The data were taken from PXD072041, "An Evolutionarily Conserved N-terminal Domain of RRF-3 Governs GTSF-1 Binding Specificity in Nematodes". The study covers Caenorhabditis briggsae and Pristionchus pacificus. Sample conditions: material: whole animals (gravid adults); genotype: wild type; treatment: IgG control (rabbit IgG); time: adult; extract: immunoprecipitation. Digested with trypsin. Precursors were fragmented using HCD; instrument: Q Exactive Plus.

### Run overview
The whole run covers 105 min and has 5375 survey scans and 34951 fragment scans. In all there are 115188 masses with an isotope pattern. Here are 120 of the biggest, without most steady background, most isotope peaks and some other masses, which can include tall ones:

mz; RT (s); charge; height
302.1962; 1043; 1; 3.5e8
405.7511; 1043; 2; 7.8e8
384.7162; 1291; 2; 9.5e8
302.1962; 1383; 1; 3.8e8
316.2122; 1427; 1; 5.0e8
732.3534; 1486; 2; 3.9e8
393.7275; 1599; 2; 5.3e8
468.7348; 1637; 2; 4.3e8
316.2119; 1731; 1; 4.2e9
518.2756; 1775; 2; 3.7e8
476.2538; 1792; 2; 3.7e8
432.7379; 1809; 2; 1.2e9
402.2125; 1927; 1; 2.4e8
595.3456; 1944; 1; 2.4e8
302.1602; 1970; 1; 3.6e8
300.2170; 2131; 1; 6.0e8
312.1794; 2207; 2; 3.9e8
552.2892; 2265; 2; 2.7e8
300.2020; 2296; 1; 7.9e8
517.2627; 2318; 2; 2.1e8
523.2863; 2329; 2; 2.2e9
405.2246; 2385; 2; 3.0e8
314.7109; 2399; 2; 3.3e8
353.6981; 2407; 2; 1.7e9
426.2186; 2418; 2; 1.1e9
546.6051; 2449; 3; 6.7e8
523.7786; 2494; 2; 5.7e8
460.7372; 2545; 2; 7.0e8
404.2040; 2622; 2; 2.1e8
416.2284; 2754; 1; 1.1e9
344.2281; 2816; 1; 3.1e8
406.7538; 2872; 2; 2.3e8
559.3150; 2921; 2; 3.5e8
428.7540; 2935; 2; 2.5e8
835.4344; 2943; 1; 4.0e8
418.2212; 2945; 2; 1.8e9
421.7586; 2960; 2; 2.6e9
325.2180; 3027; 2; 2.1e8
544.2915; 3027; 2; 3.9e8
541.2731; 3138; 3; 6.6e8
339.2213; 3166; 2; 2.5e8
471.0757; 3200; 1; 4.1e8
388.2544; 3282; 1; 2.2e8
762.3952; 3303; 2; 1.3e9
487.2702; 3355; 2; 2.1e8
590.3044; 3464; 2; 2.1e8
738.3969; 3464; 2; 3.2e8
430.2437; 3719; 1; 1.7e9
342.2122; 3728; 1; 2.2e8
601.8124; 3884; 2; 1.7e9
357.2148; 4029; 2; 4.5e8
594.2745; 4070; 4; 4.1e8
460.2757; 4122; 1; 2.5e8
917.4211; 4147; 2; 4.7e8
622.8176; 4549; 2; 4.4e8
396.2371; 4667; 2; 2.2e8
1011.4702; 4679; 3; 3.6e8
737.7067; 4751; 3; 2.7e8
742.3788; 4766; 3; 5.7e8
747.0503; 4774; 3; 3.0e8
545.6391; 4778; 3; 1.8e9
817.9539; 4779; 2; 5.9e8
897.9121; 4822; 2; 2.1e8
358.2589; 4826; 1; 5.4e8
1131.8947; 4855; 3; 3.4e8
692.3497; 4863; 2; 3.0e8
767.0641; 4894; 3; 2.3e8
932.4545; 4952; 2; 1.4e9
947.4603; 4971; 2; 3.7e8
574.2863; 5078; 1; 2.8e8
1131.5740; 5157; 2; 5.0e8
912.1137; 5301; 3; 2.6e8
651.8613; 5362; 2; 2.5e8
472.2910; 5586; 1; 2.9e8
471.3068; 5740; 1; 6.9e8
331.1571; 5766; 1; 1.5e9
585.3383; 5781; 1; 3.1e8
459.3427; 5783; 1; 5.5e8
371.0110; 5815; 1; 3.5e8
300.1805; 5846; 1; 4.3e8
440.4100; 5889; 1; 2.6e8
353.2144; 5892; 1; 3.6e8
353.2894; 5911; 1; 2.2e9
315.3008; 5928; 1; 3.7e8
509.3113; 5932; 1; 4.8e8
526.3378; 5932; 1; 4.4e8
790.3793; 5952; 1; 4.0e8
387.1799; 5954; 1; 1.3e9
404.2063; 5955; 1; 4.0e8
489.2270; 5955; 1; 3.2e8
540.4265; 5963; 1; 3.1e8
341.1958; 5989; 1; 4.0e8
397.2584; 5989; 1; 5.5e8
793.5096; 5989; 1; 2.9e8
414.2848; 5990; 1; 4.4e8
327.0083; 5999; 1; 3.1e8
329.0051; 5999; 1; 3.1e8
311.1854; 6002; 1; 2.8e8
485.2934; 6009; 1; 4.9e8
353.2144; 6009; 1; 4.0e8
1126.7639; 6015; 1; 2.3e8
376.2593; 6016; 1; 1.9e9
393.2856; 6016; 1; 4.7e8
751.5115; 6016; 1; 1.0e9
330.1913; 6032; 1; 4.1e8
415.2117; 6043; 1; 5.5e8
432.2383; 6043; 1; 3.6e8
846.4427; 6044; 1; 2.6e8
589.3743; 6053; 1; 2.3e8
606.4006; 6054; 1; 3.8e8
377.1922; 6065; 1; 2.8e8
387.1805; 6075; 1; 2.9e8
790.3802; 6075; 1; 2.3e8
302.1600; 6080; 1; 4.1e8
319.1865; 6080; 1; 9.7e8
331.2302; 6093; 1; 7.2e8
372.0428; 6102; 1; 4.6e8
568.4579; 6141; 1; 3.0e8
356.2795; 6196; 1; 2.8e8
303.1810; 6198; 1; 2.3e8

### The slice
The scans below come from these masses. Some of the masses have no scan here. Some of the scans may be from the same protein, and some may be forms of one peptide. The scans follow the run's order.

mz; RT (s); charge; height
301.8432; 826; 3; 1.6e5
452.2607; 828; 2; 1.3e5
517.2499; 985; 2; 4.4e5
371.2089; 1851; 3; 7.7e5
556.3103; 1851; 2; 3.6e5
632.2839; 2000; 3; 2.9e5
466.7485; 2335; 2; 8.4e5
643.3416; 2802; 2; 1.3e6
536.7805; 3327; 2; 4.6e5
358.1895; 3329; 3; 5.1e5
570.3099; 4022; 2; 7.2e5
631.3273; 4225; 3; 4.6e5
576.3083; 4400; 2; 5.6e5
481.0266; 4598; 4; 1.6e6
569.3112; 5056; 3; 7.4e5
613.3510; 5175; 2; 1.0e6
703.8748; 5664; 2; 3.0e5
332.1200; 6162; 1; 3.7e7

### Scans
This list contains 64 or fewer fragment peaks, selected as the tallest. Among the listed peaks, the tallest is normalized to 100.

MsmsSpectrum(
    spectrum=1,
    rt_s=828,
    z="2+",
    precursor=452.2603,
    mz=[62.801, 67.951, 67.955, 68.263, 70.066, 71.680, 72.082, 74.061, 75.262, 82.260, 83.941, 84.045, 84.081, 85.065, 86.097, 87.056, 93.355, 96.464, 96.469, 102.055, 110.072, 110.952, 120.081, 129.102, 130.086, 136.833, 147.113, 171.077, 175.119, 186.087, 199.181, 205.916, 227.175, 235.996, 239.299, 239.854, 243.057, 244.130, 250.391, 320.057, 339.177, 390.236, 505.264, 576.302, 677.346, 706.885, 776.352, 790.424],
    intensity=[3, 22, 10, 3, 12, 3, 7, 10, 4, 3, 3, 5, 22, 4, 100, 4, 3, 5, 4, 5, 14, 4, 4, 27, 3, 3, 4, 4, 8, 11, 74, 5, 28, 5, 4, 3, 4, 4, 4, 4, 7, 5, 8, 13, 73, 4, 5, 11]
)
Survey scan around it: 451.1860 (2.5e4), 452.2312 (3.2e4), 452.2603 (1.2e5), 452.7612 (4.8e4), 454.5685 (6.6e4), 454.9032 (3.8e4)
Ion assignments: 147.113 y(1), 390.236 y(3), 505.264 y(4), 576.302 y(5), 677.346 y(6), 339.177 y(6) 2+, 790.424 y(7), 227.175 b(2), 129.102 y(1)-H2O, 130.086 y(1)-NH3, 244.130 y(2)-H2O, 199.181 a(2), 74.061 imm T, 84.081 imm K-NH3, 86.097 imm L/I
What it could be:
  IITADKDK (fairly confident)
Protein: Succinate--CoA ligase [ADP-forming] subunit beta, mitochondrial (suca-1, A8XR87, Caenorhabditis briggsae)

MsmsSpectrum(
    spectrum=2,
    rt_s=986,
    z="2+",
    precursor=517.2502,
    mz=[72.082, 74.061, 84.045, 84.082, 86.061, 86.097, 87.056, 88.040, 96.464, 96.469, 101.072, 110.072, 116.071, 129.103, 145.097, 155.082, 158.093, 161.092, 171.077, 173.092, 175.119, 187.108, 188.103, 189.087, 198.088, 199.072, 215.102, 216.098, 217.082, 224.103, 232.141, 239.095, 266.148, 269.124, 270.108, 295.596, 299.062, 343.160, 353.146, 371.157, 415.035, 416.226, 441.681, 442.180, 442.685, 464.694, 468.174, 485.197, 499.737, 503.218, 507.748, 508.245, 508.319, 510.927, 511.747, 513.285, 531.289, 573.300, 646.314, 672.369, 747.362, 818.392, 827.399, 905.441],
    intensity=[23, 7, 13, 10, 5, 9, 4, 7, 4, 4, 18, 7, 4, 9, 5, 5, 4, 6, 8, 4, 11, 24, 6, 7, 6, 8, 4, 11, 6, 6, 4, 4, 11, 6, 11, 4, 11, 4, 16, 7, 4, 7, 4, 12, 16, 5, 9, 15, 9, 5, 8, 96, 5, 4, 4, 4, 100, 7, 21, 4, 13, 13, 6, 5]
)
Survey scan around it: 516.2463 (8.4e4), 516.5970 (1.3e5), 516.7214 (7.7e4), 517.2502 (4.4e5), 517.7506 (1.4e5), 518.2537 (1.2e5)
Ion assignments: 175.119 y(1), 232.141 y(2), 531.289 y(5), 266.148 y(5) 2+, 646.314 y(6), 747.362 y(7), 818.392 y(8), 905.441 y(9), 216.098 b(2), 158.093 y(1)-NH3, 416.226 y(4)-H2O, 513.285 y(5)-H2O, 198.088 b(2)-H2O, 199.072 b(2)-NH3, 269.124 b(3)-H2O, 270.108 b(3)-NH3, 371.157 b(4)-NH3, 485.197 b(5)-H2O, 101.072 a(1), 188.103 a(2), 508.245 precursor-H2O 2+, 145.097 int. AT-CO, 155.082 int. AT-H2O, 173.092 int. AT, 189.087 int. TD-CO, 217.082 int. TD, 74.061 imm T, 84.045 imm Q-NH3, 88.040 imm D
What it could be:
  QSATDPTTGR (confident)
Protein: DNA replication licensing factor MCM4 (WBGene00304847, A0A8R1Z7P6, Pristionchus pacificus)

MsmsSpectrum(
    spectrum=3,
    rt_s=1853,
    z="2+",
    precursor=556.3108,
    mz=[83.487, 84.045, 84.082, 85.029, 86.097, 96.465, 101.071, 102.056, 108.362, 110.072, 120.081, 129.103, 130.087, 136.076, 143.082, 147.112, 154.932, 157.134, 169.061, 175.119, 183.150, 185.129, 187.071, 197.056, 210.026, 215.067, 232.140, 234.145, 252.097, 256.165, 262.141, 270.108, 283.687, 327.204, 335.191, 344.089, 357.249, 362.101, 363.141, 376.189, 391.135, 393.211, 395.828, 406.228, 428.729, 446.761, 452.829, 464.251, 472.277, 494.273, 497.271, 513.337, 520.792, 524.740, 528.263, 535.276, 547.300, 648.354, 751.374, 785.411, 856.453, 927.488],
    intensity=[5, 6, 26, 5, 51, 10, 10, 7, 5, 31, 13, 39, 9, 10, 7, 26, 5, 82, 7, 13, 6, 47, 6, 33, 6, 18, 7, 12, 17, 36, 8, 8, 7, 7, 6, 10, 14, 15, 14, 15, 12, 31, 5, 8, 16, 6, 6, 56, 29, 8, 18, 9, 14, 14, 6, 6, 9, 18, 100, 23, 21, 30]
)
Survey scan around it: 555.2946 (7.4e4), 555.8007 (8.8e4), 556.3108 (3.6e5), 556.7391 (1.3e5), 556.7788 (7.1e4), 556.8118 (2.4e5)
Ion assignments: 147.112 y(1), 234.145 y(2), 335.191 y(3), 406.228 y(4), 535.276 y(5), 648.354 y(6), 785.411 y(7), 393.211 y(7) 2+, 856.453 y(8), 428.729 y(8) 2+, 927.488 y(9), 464.251 y(9) 2+, 520.792 y(10) 2+, 185.129 b(2), 256.165 b(3), 327.204 b(4), 129.103 y(1)-H2O, 130.087 y(1)-NH3, 157.134 a(2), 547.300 precursor-H2O 2+, 143.082 int. AA, 84.045 imm E-H2O, 84.082 imm K-NH3, 86.097 imm L/I, 102.056 imm E, 110.072 imm H
What it could be:
  AIAAHLEATSK (confident)
Protein: DNA replication licensing factor MCM4 (WBGene00304847, A0A8R1Z7P6, Pristionchus pacificus)

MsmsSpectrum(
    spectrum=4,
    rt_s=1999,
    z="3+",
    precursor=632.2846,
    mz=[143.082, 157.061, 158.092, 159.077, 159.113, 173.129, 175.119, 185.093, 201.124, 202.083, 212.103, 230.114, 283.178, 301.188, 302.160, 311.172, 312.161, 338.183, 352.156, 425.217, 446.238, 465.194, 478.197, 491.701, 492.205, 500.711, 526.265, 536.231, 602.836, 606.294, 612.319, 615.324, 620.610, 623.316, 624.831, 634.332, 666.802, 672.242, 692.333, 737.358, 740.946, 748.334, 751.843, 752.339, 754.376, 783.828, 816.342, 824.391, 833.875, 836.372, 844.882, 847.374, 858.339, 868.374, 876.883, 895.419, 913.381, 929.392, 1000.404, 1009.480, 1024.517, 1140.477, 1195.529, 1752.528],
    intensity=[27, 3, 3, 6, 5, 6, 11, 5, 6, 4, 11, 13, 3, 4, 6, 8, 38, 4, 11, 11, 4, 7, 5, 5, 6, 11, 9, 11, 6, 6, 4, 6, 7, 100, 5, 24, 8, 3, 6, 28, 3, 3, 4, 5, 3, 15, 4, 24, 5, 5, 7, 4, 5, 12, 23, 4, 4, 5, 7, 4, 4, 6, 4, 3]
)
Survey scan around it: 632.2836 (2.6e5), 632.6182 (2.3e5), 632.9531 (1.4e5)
Ion assignments: 175.119 y(1), 338.183 y(2), 425.217 y(3), 526.265 y(4), 623.316 y(5), 312.161 y(5) 2+, 737.358 y(6), 824.391 y(7), 895.419 y(8), 1009.480 y(9), 1195.529 y(11), 666.802 y(12) 2+, 783.828 y(14) 2+, 876.883 y(16) 2+, 143.082 b(2), 230.114 b(3), 1000.404 b(10), 500.711 b(10) 2+, 536.231 b(11) 2+, 158.092 y(1)-NH3, 606.294 y(5)-NH3, 844.882 y(16)-CH4SO 2+, 212.103 b(3)-H2O, 311.172 b(4)-H2O, 868.374 b(9)-H2O, 491.701 b(10)-H2O 2+, 492.205 b(10)-NH3 2+, 1140.477 b(12)-H2O, 159.077 int. AS, 202.083 int. SN
What it could be:
  AASVSM[+15.9949]HDANASNPTSYR (confident)
Protein: phosphoethanolamine N-methyltransferase (WBGene00112340, A0A2A6D3Q7, Pristionchus pacificus)

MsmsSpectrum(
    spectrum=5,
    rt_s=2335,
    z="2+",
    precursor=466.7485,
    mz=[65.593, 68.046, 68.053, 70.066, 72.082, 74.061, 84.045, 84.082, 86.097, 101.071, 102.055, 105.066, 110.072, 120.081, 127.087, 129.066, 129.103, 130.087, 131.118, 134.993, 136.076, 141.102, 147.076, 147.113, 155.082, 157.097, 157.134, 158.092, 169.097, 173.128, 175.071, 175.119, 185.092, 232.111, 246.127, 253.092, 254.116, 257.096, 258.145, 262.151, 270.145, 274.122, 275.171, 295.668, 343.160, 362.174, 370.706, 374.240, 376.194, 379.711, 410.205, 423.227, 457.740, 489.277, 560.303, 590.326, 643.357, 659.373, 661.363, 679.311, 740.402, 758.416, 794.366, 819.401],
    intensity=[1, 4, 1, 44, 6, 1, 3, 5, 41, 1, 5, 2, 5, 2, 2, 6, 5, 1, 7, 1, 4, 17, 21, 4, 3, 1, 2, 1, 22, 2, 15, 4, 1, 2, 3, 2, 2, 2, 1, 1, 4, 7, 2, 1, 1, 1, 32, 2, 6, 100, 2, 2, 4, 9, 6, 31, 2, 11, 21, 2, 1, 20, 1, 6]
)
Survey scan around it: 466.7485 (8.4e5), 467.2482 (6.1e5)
Ion assignments: 147.113 y(1), 275.171 y(2), 374.240 y(3), 560.303 y(5), 659.373 y(6), 819.401 y(7), 410.205 y(7) 2+, 274.122 b(2), 129.103 y(1)-H2O, 130.087 y(1)-NH3, 258.145 y(2)-NH3, 246.127 a(2), 457.740 precursor-H2O 2+, 72.082 imm V, 84.045 imm Q-NH3, 84.082 imm K-NH3, 86.097 imm L/I, 101.071 imm Q
What it could be:
  IC[+57.0215]VADVQK (fairly confident)
Protein: DNA replication licensing factor MCM4 (WBGene00304847, A0A8R1Z7P6, Pristionchus pacificus)

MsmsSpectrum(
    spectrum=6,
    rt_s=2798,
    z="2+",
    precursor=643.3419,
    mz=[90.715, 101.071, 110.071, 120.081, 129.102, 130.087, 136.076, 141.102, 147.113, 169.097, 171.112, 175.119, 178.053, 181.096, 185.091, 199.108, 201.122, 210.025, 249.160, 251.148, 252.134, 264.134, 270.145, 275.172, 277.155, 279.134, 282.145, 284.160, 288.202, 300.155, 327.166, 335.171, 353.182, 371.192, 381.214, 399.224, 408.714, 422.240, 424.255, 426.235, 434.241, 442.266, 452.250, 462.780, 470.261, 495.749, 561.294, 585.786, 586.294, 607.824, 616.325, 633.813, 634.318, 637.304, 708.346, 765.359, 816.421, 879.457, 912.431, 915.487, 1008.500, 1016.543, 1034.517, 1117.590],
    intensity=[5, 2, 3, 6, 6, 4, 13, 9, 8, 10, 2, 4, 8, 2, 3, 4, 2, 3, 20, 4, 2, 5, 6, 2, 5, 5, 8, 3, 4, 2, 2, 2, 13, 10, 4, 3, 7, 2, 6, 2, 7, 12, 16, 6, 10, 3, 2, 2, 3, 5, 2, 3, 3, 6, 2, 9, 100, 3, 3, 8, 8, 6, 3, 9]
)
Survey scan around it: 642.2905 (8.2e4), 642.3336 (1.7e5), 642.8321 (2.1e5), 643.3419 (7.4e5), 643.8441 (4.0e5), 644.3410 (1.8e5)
Ion assignments: 175.119 y(1), 288.202 y(2), 816.421 y(7), 408.714 y(7) 2+, 915.487 y(8), 1016.543 y(9), 1117.590 y(10), 607.824 y(11) 2+, 169.097 b(2), 270.145 b(3), 371.192 b(4), 470.261 b(5), 252.134 b(3)-H2O, 353.182 b(4)-H2O, 452.250 b(5)-H2O, 141.102 a(2), 442.266 a(5), 171.112 int. PT-CO, 181.096 int. PT-H2O, 199.108 int. PT, 201.122 int. TV, 282.145 int. PTT-H2O, 300.155 int. PTT, 399.224 int. PTTV
What it could be:
  APTTVPTSNELR (confident)
Protein: phosphoethanolamine N-methyltransferase (WBGene00112340, A0A2A6D3Q7, Pristionchus pacificus)

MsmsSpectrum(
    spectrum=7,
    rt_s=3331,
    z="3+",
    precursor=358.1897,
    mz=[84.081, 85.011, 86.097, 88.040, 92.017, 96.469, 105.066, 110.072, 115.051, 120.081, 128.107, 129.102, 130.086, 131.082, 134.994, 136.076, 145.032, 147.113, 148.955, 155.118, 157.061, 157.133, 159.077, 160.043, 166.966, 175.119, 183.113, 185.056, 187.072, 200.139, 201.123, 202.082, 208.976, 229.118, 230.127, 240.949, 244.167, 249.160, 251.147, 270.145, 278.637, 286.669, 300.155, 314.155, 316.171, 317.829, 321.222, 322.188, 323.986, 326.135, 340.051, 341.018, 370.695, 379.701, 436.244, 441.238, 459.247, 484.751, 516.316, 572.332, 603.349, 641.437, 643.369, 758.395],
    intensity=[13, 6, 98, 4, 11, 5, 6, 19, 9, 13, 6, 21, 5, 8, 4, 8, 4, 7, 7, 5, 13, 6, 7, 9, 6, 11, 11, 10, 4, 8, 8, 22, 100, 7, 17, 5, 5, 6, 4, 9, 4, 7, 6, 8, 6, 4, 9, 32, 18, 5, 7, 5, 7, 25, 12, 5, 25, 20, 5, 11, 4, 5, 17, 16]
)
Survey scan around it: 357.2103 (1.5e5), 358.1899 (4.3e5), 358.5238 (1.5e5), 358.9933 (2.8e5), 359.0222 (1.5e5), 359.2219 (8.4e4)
Ion assignments: 175.119 y(1), 322.188 y(2), 459.247 y(3), 230.127 y(3) 2+, 572.332 y(4), 286.669 y(4) 2+, 643.369 y(5), 758.395 y(6), 379.701 y(6) 2+, 436.244 y(7) 2+, 202.082 b(2), 441.238 y(3)-H2O, 370.695 y(6)-H2O 2+, 484.751 y(8)-NH3 2+, 185.056 b(2)-NH3, 159.077 int. DA-CO, 187.072 int. DA, 201.123 int. ID-CO, 229.118 int. ID, 300.155 int. IDA, 86.097 imm L/I, 88.040 imm D, 110.072 imm H, 120.081 imm F
What it could be:
  SNIDALHFR (confident)
Protein: DNA replication licensing factor MCM4 (WBGene00304847, A0A8R1Z7P6, Pristionchus pacificus)

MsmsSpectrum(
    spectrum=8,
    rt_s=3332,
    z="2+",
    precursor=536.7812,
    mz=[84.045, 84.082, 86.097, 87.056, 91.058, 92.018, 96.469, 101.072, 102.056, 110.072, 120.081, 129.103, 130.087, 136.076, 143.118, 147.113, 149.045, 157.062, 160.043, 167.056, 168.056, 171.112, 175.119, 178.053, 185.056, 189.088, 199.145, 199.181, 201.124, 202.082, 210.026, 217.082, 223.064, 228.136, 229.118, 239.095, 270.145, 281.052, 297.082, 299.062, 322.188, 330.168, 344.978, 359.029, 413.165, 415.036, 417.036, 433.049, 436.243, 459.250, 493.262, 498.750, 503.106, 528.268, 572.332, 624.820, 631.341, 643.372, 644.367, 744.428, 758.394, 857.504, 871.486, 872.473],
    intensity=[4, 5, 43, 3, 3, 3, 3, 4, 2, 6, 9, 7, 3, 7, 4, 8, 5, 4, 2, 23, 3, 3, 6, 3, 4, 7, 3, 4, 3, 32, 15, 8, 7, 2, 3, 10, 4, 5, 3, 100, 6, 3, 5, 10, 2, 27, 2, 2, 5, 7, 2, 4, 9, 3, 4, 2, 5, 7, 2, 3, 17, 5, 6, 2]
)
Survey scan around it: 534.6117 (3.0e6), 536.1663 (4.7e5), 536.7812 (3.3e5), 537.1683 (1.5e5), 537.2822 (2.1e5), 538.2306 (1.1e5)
Same neutral mass as scan 7, in a different charge state and at about the same time. Recurring here: scan 7's b(2), y(1), y(2), y(3), y(4), y(5), y(6) and y(7) 2+.
Ion assignments: 175.119 y(1), 322.188 y(2), 459.250 y(3), 572.332 y(4), 643.372 y(5), 758.394 y(6), 871.486 y(7), 436.243 y(7) 2+, 493.262 y(8) 2+, 202.082 b(2), 185.056 b(2)-NH3, 413.165 b(4)-NH3, 528.268 precursor-NH3 2+, 86.097 imm L/I, 87.056 imm N, 110.072 imm H, 120.081 imm F
What it could be:
  SNIDALHFR (confident)
Protein: DNA replication licensing factor MCM4 (WBGene00304847, A0A8R1Z7P6, Pristionchus pacificus)

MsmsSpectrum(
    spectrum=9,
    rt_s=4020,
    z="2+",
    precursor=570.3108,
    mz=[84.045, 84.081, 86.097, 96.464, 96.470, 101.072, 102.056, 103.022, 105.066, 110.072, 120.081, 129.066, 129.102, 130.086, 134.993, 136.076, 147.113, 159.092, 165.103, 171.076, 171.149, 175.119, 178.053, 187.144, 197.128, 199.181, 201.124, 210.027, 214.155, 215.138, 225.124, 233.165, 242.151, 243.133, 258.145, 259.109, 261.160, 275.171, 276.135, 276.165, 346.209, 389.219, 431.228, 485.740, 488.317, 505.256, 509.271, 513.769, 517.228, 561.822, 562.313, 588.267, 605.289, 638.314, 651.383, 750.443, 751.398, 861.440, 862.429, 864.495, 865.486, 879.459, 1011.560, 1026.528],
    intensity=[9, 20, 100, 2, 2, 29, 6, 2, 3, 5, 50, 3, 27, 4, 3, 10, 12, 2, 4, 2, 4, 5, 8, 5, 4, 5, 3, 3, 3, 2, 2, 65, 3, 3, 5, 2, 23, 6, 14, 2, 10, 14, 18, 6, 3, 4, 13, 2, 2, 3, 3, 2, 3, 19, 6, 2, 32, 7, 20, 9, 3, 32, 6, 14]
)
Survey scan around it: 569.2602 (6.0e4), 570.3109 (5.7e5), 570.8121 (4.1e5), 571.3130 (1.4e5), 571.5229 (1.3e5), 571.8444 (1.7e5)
Ion assignments: 147.113 y(1), 275.171 y(2), 346.209 y(3), 509.271 y(4), 638.314 y(5), 751.398 y(6), 879.459 y(7), 1026.528 y(8), 513.769 y(8) 2+, 261.160 b(2), 389.219 b(3), 129.102 y(1)-H2O, 130.086 y(1)-NH3, 258.145 y(2)-NH3, 861.440 y(7)-H2O, 862.429 y(7)-NH3, 431.228 y(7)-H2O 2+, 505.256 y(8)-NH3 2+, 233.165 a(2), 214.155 int. QI-CO, 215.138 int. IE-CO, 225.124 int. IE-H2O, 242.151 int. QI, 243.133 int. IE, 276.135 int. FQ, 84.045 imm E-H2O, 84.081 imm K-NH3, 86.097 imm L/I, 101.072 imm Q, 102.056 imm E, 120.081 imm F, 136.076 imm Y
What it could be:
  IFQIEYAQK (confident)
Protein: Protein Wnt (WBGene00114705, A0A2A6B412, Pristionchus pacificus)
Likely co-fragmented peptide: KFNVYLISR (2+), giving 175.119 y(1), 488.317 y(4), 651.383 y(5), 864.495 y(7), 1011.560 y(8)

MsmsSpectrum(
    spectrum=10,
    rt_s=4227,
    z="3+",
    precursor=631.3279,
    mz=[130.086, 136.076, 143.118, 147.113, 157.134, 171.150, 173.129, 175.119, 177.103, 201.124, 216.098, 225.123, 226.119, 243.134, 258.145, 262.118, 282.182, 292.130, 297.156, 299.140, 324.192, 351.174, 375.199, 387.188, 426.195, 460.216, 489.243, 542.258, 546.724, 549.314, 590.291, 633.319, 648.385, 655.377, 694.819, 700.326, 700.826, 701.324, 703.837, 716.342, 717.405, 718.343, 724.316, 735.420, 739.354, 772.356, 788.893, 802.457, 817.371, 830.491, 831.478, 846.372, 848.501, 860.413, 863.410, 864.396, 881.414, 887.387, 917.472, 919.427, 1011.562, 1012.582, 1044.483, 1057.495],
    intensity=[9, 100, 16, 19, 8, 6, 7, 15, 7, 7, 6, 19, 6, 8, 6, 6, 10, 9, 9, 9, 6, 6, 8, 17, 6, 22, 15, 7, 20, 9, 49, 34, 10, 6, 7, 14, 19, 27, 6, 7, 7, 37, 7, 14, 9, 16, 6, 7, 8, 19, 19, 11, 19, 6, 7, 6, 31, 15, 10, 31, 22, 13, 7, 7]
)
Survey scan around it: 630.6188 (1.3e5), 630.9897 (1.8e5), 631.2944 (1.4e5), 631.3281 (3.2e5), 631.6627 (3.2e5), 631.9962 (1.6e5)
Ion assignments: 175.119 y(1), 375.199 y(3), 489.243 y(4), 590.291 y(5), 718.343 y(6), 881.414 y(7), 1044.483 y(8), 549.314 b(5), 648.385 b(6), 735.420 b(7), 848.501 b(8), 1011.562 b(9), 701.324 y(6)-NH3, 863.410 y(7)-H2O, 864.396 y(7)-NH3, 788.893 y(13)-NH3 2+, 717.405 b(7)-H2O, 830.491 b(8)-H2O, 831.478 b(8)-NH3, 157.134 a(2), 173.129 int. SL-CO, 201.124 int. SL, 216.098 int. TN, 292.130 int. YQ, 136.076 imm Y
What it could be:
  LANHLVSLYYQTNAER (confident)
Protein: DNA replication licensing factor MCM4 (WBGene00304847, A0A8R1Z7P6, Pristionchus pacificus)

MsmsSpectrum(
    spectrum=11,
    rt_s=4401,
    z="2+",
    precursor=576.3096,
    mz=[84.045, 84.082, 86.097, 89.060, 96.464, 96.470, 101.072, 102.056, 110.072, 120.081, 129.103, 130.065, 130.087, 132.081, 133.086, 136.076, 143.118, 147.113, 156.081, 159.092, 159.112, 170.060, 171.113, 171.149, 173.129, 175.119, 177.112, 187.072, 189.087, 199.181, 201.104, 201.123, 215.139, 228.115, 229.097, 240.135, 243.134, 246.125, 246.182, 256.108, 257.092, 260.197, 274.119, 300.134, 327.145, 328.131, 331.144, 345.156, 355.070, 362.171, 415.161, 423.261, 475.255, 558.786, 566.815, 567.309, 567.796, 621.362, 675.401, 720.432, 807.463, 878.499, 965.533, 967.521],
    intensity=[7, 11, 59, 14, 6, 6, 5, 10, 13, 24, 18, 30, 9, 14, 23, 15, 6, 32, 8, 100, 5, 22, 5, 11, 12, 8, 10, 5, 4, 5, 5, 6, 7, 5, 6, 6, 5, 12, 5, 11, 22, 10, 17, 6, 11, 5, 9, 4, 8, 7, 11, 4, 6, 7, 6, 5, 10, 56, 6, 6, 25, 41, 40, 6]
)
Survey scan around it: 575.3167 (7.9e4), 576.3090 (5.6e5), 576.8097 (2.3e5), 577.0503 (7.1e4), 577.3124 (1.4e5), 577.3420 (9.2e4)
Ion assignments: 147.113 y(1), 260.197 y(2), 423.261 y(3), 621.362 y(5), 720.432 y(6), 807.463 y(7), 878.499 y(8), 965.533 y(9), 274.119 b(2), 345.156 b(3), 129.103 y(1)-H2O, 130.087 y(1)-NH3, 256.108 b(2)-H2O, 327.145 b(3)-H2O, 246.125 a(2), 567.309 precursor-H2O 2+, 567.796 precursor-NH3 2+, 362.171 int. PTY, 475.255 int. PTYI, 84.082 imm K-NH3, 86.097 imm L/I, 136.076 imm Y, 159.092 imm W
What it could be:
  WSASVPTYIK (confident)
Protein: phosphoethanolamine N-methyltransferase (WBGene00112340, A0A2A6D3Q7, Pristionchus pacificus)

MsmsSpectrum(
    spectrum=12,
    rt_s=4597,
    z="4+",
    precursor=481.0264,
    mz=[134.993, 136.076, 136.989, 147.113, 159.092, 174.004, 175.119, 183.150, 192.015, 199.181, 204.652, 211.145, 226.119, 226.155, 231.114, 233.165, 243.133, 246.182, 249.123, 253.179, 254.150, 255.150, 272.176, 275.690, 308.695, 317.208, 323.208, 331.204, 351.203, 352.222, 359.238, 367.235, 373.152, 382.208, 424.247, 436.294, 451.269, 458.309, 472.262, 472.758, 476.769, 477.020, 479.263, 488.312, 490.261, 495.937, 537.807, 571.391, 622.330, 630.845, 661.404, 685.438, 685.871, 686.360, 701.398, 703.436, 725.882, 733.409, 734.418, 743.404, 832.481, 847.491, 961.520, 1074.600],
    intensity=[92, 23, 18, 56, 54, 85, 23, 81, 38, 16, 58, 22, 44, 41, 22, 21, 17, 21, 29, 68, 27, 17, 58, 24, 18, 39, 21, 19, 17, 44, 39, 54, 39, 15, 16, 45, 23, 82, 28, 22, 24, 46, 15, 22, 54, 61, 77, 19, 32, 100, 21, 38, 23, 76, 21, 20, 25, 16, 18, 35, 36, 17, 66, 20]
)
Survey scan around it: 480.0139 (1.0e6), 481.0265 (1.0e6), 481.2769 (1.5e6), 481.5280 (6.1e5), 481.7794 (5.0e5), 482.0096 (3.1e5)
Ion assignments: none
What it could be: unknown

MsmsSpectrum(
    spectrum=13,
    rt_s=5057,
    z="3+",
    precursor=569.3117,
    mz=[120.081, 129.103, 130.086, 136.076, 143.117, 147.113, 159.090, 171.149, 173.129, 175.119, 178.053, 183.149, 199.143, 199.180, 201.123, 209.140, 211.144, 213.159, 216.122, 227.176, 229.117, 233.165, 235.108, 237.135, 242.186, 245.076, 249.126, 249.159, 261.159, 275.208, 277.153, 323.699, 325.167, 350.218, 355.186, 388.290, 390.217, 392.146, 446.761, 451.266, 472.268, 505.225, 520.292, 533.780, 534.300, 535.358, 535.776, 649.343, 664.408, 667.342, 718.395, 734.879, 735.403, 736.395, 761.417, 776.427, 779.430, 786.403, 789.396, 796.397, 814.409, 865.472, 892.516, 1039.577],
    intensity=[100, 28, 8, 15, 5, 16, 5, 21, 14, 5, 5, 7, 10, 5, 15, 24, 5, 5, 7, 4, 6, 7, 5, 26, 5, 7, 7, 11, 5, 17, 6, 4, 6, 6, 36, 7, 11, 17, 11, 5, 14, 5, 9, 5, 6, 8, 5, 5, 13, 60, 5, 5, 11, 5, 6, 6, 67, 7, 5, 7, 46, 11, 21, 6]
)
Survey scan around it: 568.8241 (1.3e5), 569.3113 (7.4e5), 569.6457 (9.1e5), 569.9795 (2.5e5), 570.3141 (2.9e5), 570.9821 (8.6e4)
Ion assignments: 147.113 y(1), 275.208 y(2), 388.290 y(3), 535.358 y(4), 664.408 y(5), 779.430 y(6), 390.217 y(6) 2+, 892.516 y(7), 446.761 y(7) 2+, 1039.577 y(8), 520.292 y(8) 2+, 735.403 y(12) 2+, 237.135 b(2), 350.218 b(3), 451.266 b(4), 667.342 b(6), 814.409 b(7), 129.103 y(1)-H2O, 130.086 y(1)-NH3, 323.699 y(5)-H2O 2+, 761.417 y(6)-H2O, 776.427 y(13)-NH3 2+, 534.300 b(5)-H2O, 325.167 b(6)-H2O 2+, 796.397 b(7)-H2O, 209.140 a(2), 201.123 int. ID-CO, 213.159 int. VL, 229.117 int. ID, 233.165 int. FI-CO, 242.186 int. IK, 245.076 int. DE, 261.159 int. FI, 392.146 int. DEF, 505.225 int. FIDE, 120.081 imm F
What it could be:
  HVLTTDFIDEFIKK (confident)
Protein: phosphoethanolamine N-methyltransferase (WBGene00112340, A0A2A6D3Q7, Pristionchus pacificus)

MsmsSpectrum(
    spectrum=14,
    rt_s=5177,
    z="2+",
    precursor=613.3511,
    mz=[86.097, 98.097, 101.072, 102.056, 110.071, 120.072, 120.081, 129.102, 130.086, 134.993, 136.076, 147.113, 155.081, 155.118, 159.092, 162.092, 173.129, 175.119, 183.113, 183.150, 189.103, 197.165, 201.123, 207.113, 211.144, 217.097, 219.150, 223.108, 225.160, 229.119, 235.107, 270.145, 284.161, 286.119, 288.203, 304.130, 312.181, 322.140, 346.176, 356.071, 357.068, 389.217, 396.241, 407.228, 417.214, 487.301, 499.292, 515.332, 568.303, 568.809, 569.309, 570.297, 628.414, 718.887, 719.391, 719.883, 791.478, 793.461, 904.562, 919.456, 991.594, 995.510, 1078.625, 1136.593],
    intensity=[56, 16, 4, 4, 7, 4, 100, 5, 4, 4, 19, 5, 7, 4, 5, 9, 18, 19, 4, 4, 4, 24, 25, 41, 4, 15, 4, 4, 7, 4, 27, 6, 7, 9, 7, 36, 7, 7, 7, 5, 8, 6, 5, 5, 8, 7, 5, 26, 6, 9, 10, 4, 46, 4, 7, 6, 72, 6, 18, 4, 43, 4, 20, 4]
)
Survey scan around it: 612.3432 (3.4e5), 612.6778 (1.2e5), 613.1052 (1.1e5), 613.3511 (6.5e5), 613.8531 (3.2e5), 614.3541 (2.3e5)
Ion assignments: 175.119 y(1), 288.203 y(2), 515.332 y(4), 628.414 y(5), 791.478 y(6), 396.241 y(6) 2+, 904.562 y(7), 991.594 y(8), 1078.625 y(9), 235.107 b(2), 322.140 b(3), 217.097 b(2)-H2O, 304.130 b(3)-H2O, 417.214 b(4)-H2O, 207.113 a(2), 173.129 int. SL-CO, 183.113 int. SL-H2O, 201.123 int. SL, 86.097 imm L/I, 120.081 imm F, 136.076 imm Y
What it could be:
  FSSLYINLLR (confident)
Protein: phosphoethanolamine N-methyltransferase (WBGene00112340, A0A2A6D3Q7, Pristionchus pacificus)

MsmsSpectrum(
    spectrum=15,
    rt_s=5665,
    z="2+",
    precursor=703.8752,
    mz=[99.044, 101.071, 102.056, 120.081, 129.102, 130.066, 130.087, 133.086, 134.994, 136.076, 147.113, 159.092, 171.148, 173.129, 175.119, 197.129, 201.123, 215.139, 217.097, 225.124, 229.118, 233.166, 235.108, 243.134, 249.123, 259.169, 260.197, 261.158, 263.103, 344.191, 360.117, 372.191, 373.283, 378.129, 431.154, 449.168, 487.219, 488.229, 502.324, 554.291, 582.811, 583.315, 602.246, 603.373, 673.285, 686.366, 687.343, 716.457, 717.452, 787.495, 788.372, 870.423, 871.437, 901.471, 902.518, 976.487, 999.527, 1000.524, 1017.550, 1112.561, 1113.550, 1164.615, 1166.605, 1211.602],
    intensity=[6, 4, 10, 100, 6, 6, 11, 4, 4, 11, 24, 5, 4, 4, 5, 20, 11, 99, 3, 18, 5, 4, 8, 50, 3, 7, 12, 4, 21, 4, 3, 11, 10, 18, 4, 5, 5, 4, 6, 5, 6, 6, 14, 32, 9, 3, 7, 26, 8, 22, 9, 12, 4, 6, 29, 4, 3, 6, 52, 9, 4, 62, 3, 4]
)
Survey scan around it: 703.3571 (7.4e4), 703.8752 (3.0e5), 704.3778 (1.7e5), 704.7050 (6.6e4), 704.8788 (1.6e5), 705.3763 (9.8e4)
Ion assignments: 147.113 y(1), 260.197 y(2), 373.283 y(3), 502.324 y(4), 603.373 y(5), 716.457 y(6), 787.495 y(7), 902.518 y(8), 1017.550 y(9), 1164.615 y(10), 582.811 y(10) 2+, 243.134 b(2), 129.102 y(1)-H2O, 130.087 y(1)-NH3, 999.527 y(9)-H2O, 1000.524 y(9)-NH3, 225.124 b(2)-H2O, 372.191 b(3)-H2O, 487.219 b(4)-H2O, 602.246 b(5)-H2O, 673.285 b(6)-H2O, 102.056 a(1), 215.139 a(2), 233.166 int. LF-CO, 235.108 int. FD-CO, 261.158 int. LF, 263.103 int. FD, 378.129 int. FDD, 449.168 int. FDDA, 120.081 imm F, 583.315 y(10) 2+ isotope
What it could be:
  ELFDDALTELLK (confident)
Protein: DNA replication licensing factor MCM4 (WBGene00304847, A0A8R1Z7P6, Pristionchus pacificus)

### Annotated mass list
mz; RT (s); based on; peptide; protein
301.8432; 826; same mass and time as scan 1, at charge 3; IITADKDK; suca-1
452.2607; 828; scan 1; IITADKDK; suca-1
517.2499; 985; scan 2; QSATDPTTGR; DNA replication licensing factor MCM4 (A0A8R1Z7P6)
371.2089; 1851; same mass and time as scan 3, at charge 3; AIAAHLEATSK; DNA replication licensing factor MCM4 (A0A8R1Z7P6)
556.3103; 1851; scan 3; AIAAHLEATSK; DNA replication licensing factor MCM4 (A0A8R1Z7P6)
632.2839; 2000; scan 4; AASVSM[+15.9949]HDANASNPTSYR; phosphoethanolamine N-methyltransferase (A0A2A6D3Q7)
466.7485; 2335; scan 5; IC[+57.0215]VADVQK; DNA replication licensing factor MCM4 (A0A8R1Z7P6)
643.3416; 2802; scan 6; APTTVPTSNELR; phosphoethanolamine N-methyltransferase (A0A2A6D3Q7)
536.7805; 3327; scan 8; SNIDALHFR; DNA replication licensing factor MCM4 (A0A8R1Z7P6)
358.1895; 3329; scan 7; SNIDALHFR; DNA replication licensing factor MCM4 (A0A8R1Z7P6)
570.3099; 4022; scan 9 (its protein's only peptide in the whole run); IFQIEYAQK; Protein Wnt (A0A2A6B412) (rests on one peptide)
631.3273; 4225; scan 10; LANHLVSLYYQTNAER; DNA replication licensing factor MCM4 (A0A8R1Z7P6)
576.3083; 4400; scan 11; WSASVPTYIK; phosphoethanolamine N-methyltransferase (A0A2A6D3Q7)
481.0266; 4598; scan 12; no label; -
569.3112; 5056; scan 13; HVLTTDFIDEFIKK; phosphoethanolamine N-methyltransferase (A0A2A6D3Q7)
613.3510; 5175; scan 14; FSSLYINLLR; phosphoethanolamine N-methyltransferase (A0A2A6D3Q7)
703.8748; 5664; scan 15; ELFDDALTELLK; DNA replication licensing factor MCM4 (A0A8R1Z7P6)
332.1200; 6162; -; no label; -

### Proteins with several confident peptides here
- Scans 2, 3, 5, 7, 8, 10 and 15: 6 peptides of DNA replication licensing factor MCM4 (WBGene00304847, A0A8R1Z7P6, Pristionchus pacificus). These scans cover residues 100-107, 365-373, 608-623, 717-726, 750-760 and 783-794 of its 812 residues.
- Scans 4, 6, 11, 13 and 14: 5 peptides of phosphoethanolamine N-methyltransferase (WBGene00112340, A0A2A6D3Q7, Pristionchus pacificus). These scans cover residues 2-13, 81-94, 171-198 and 216-225 of its 470 residues.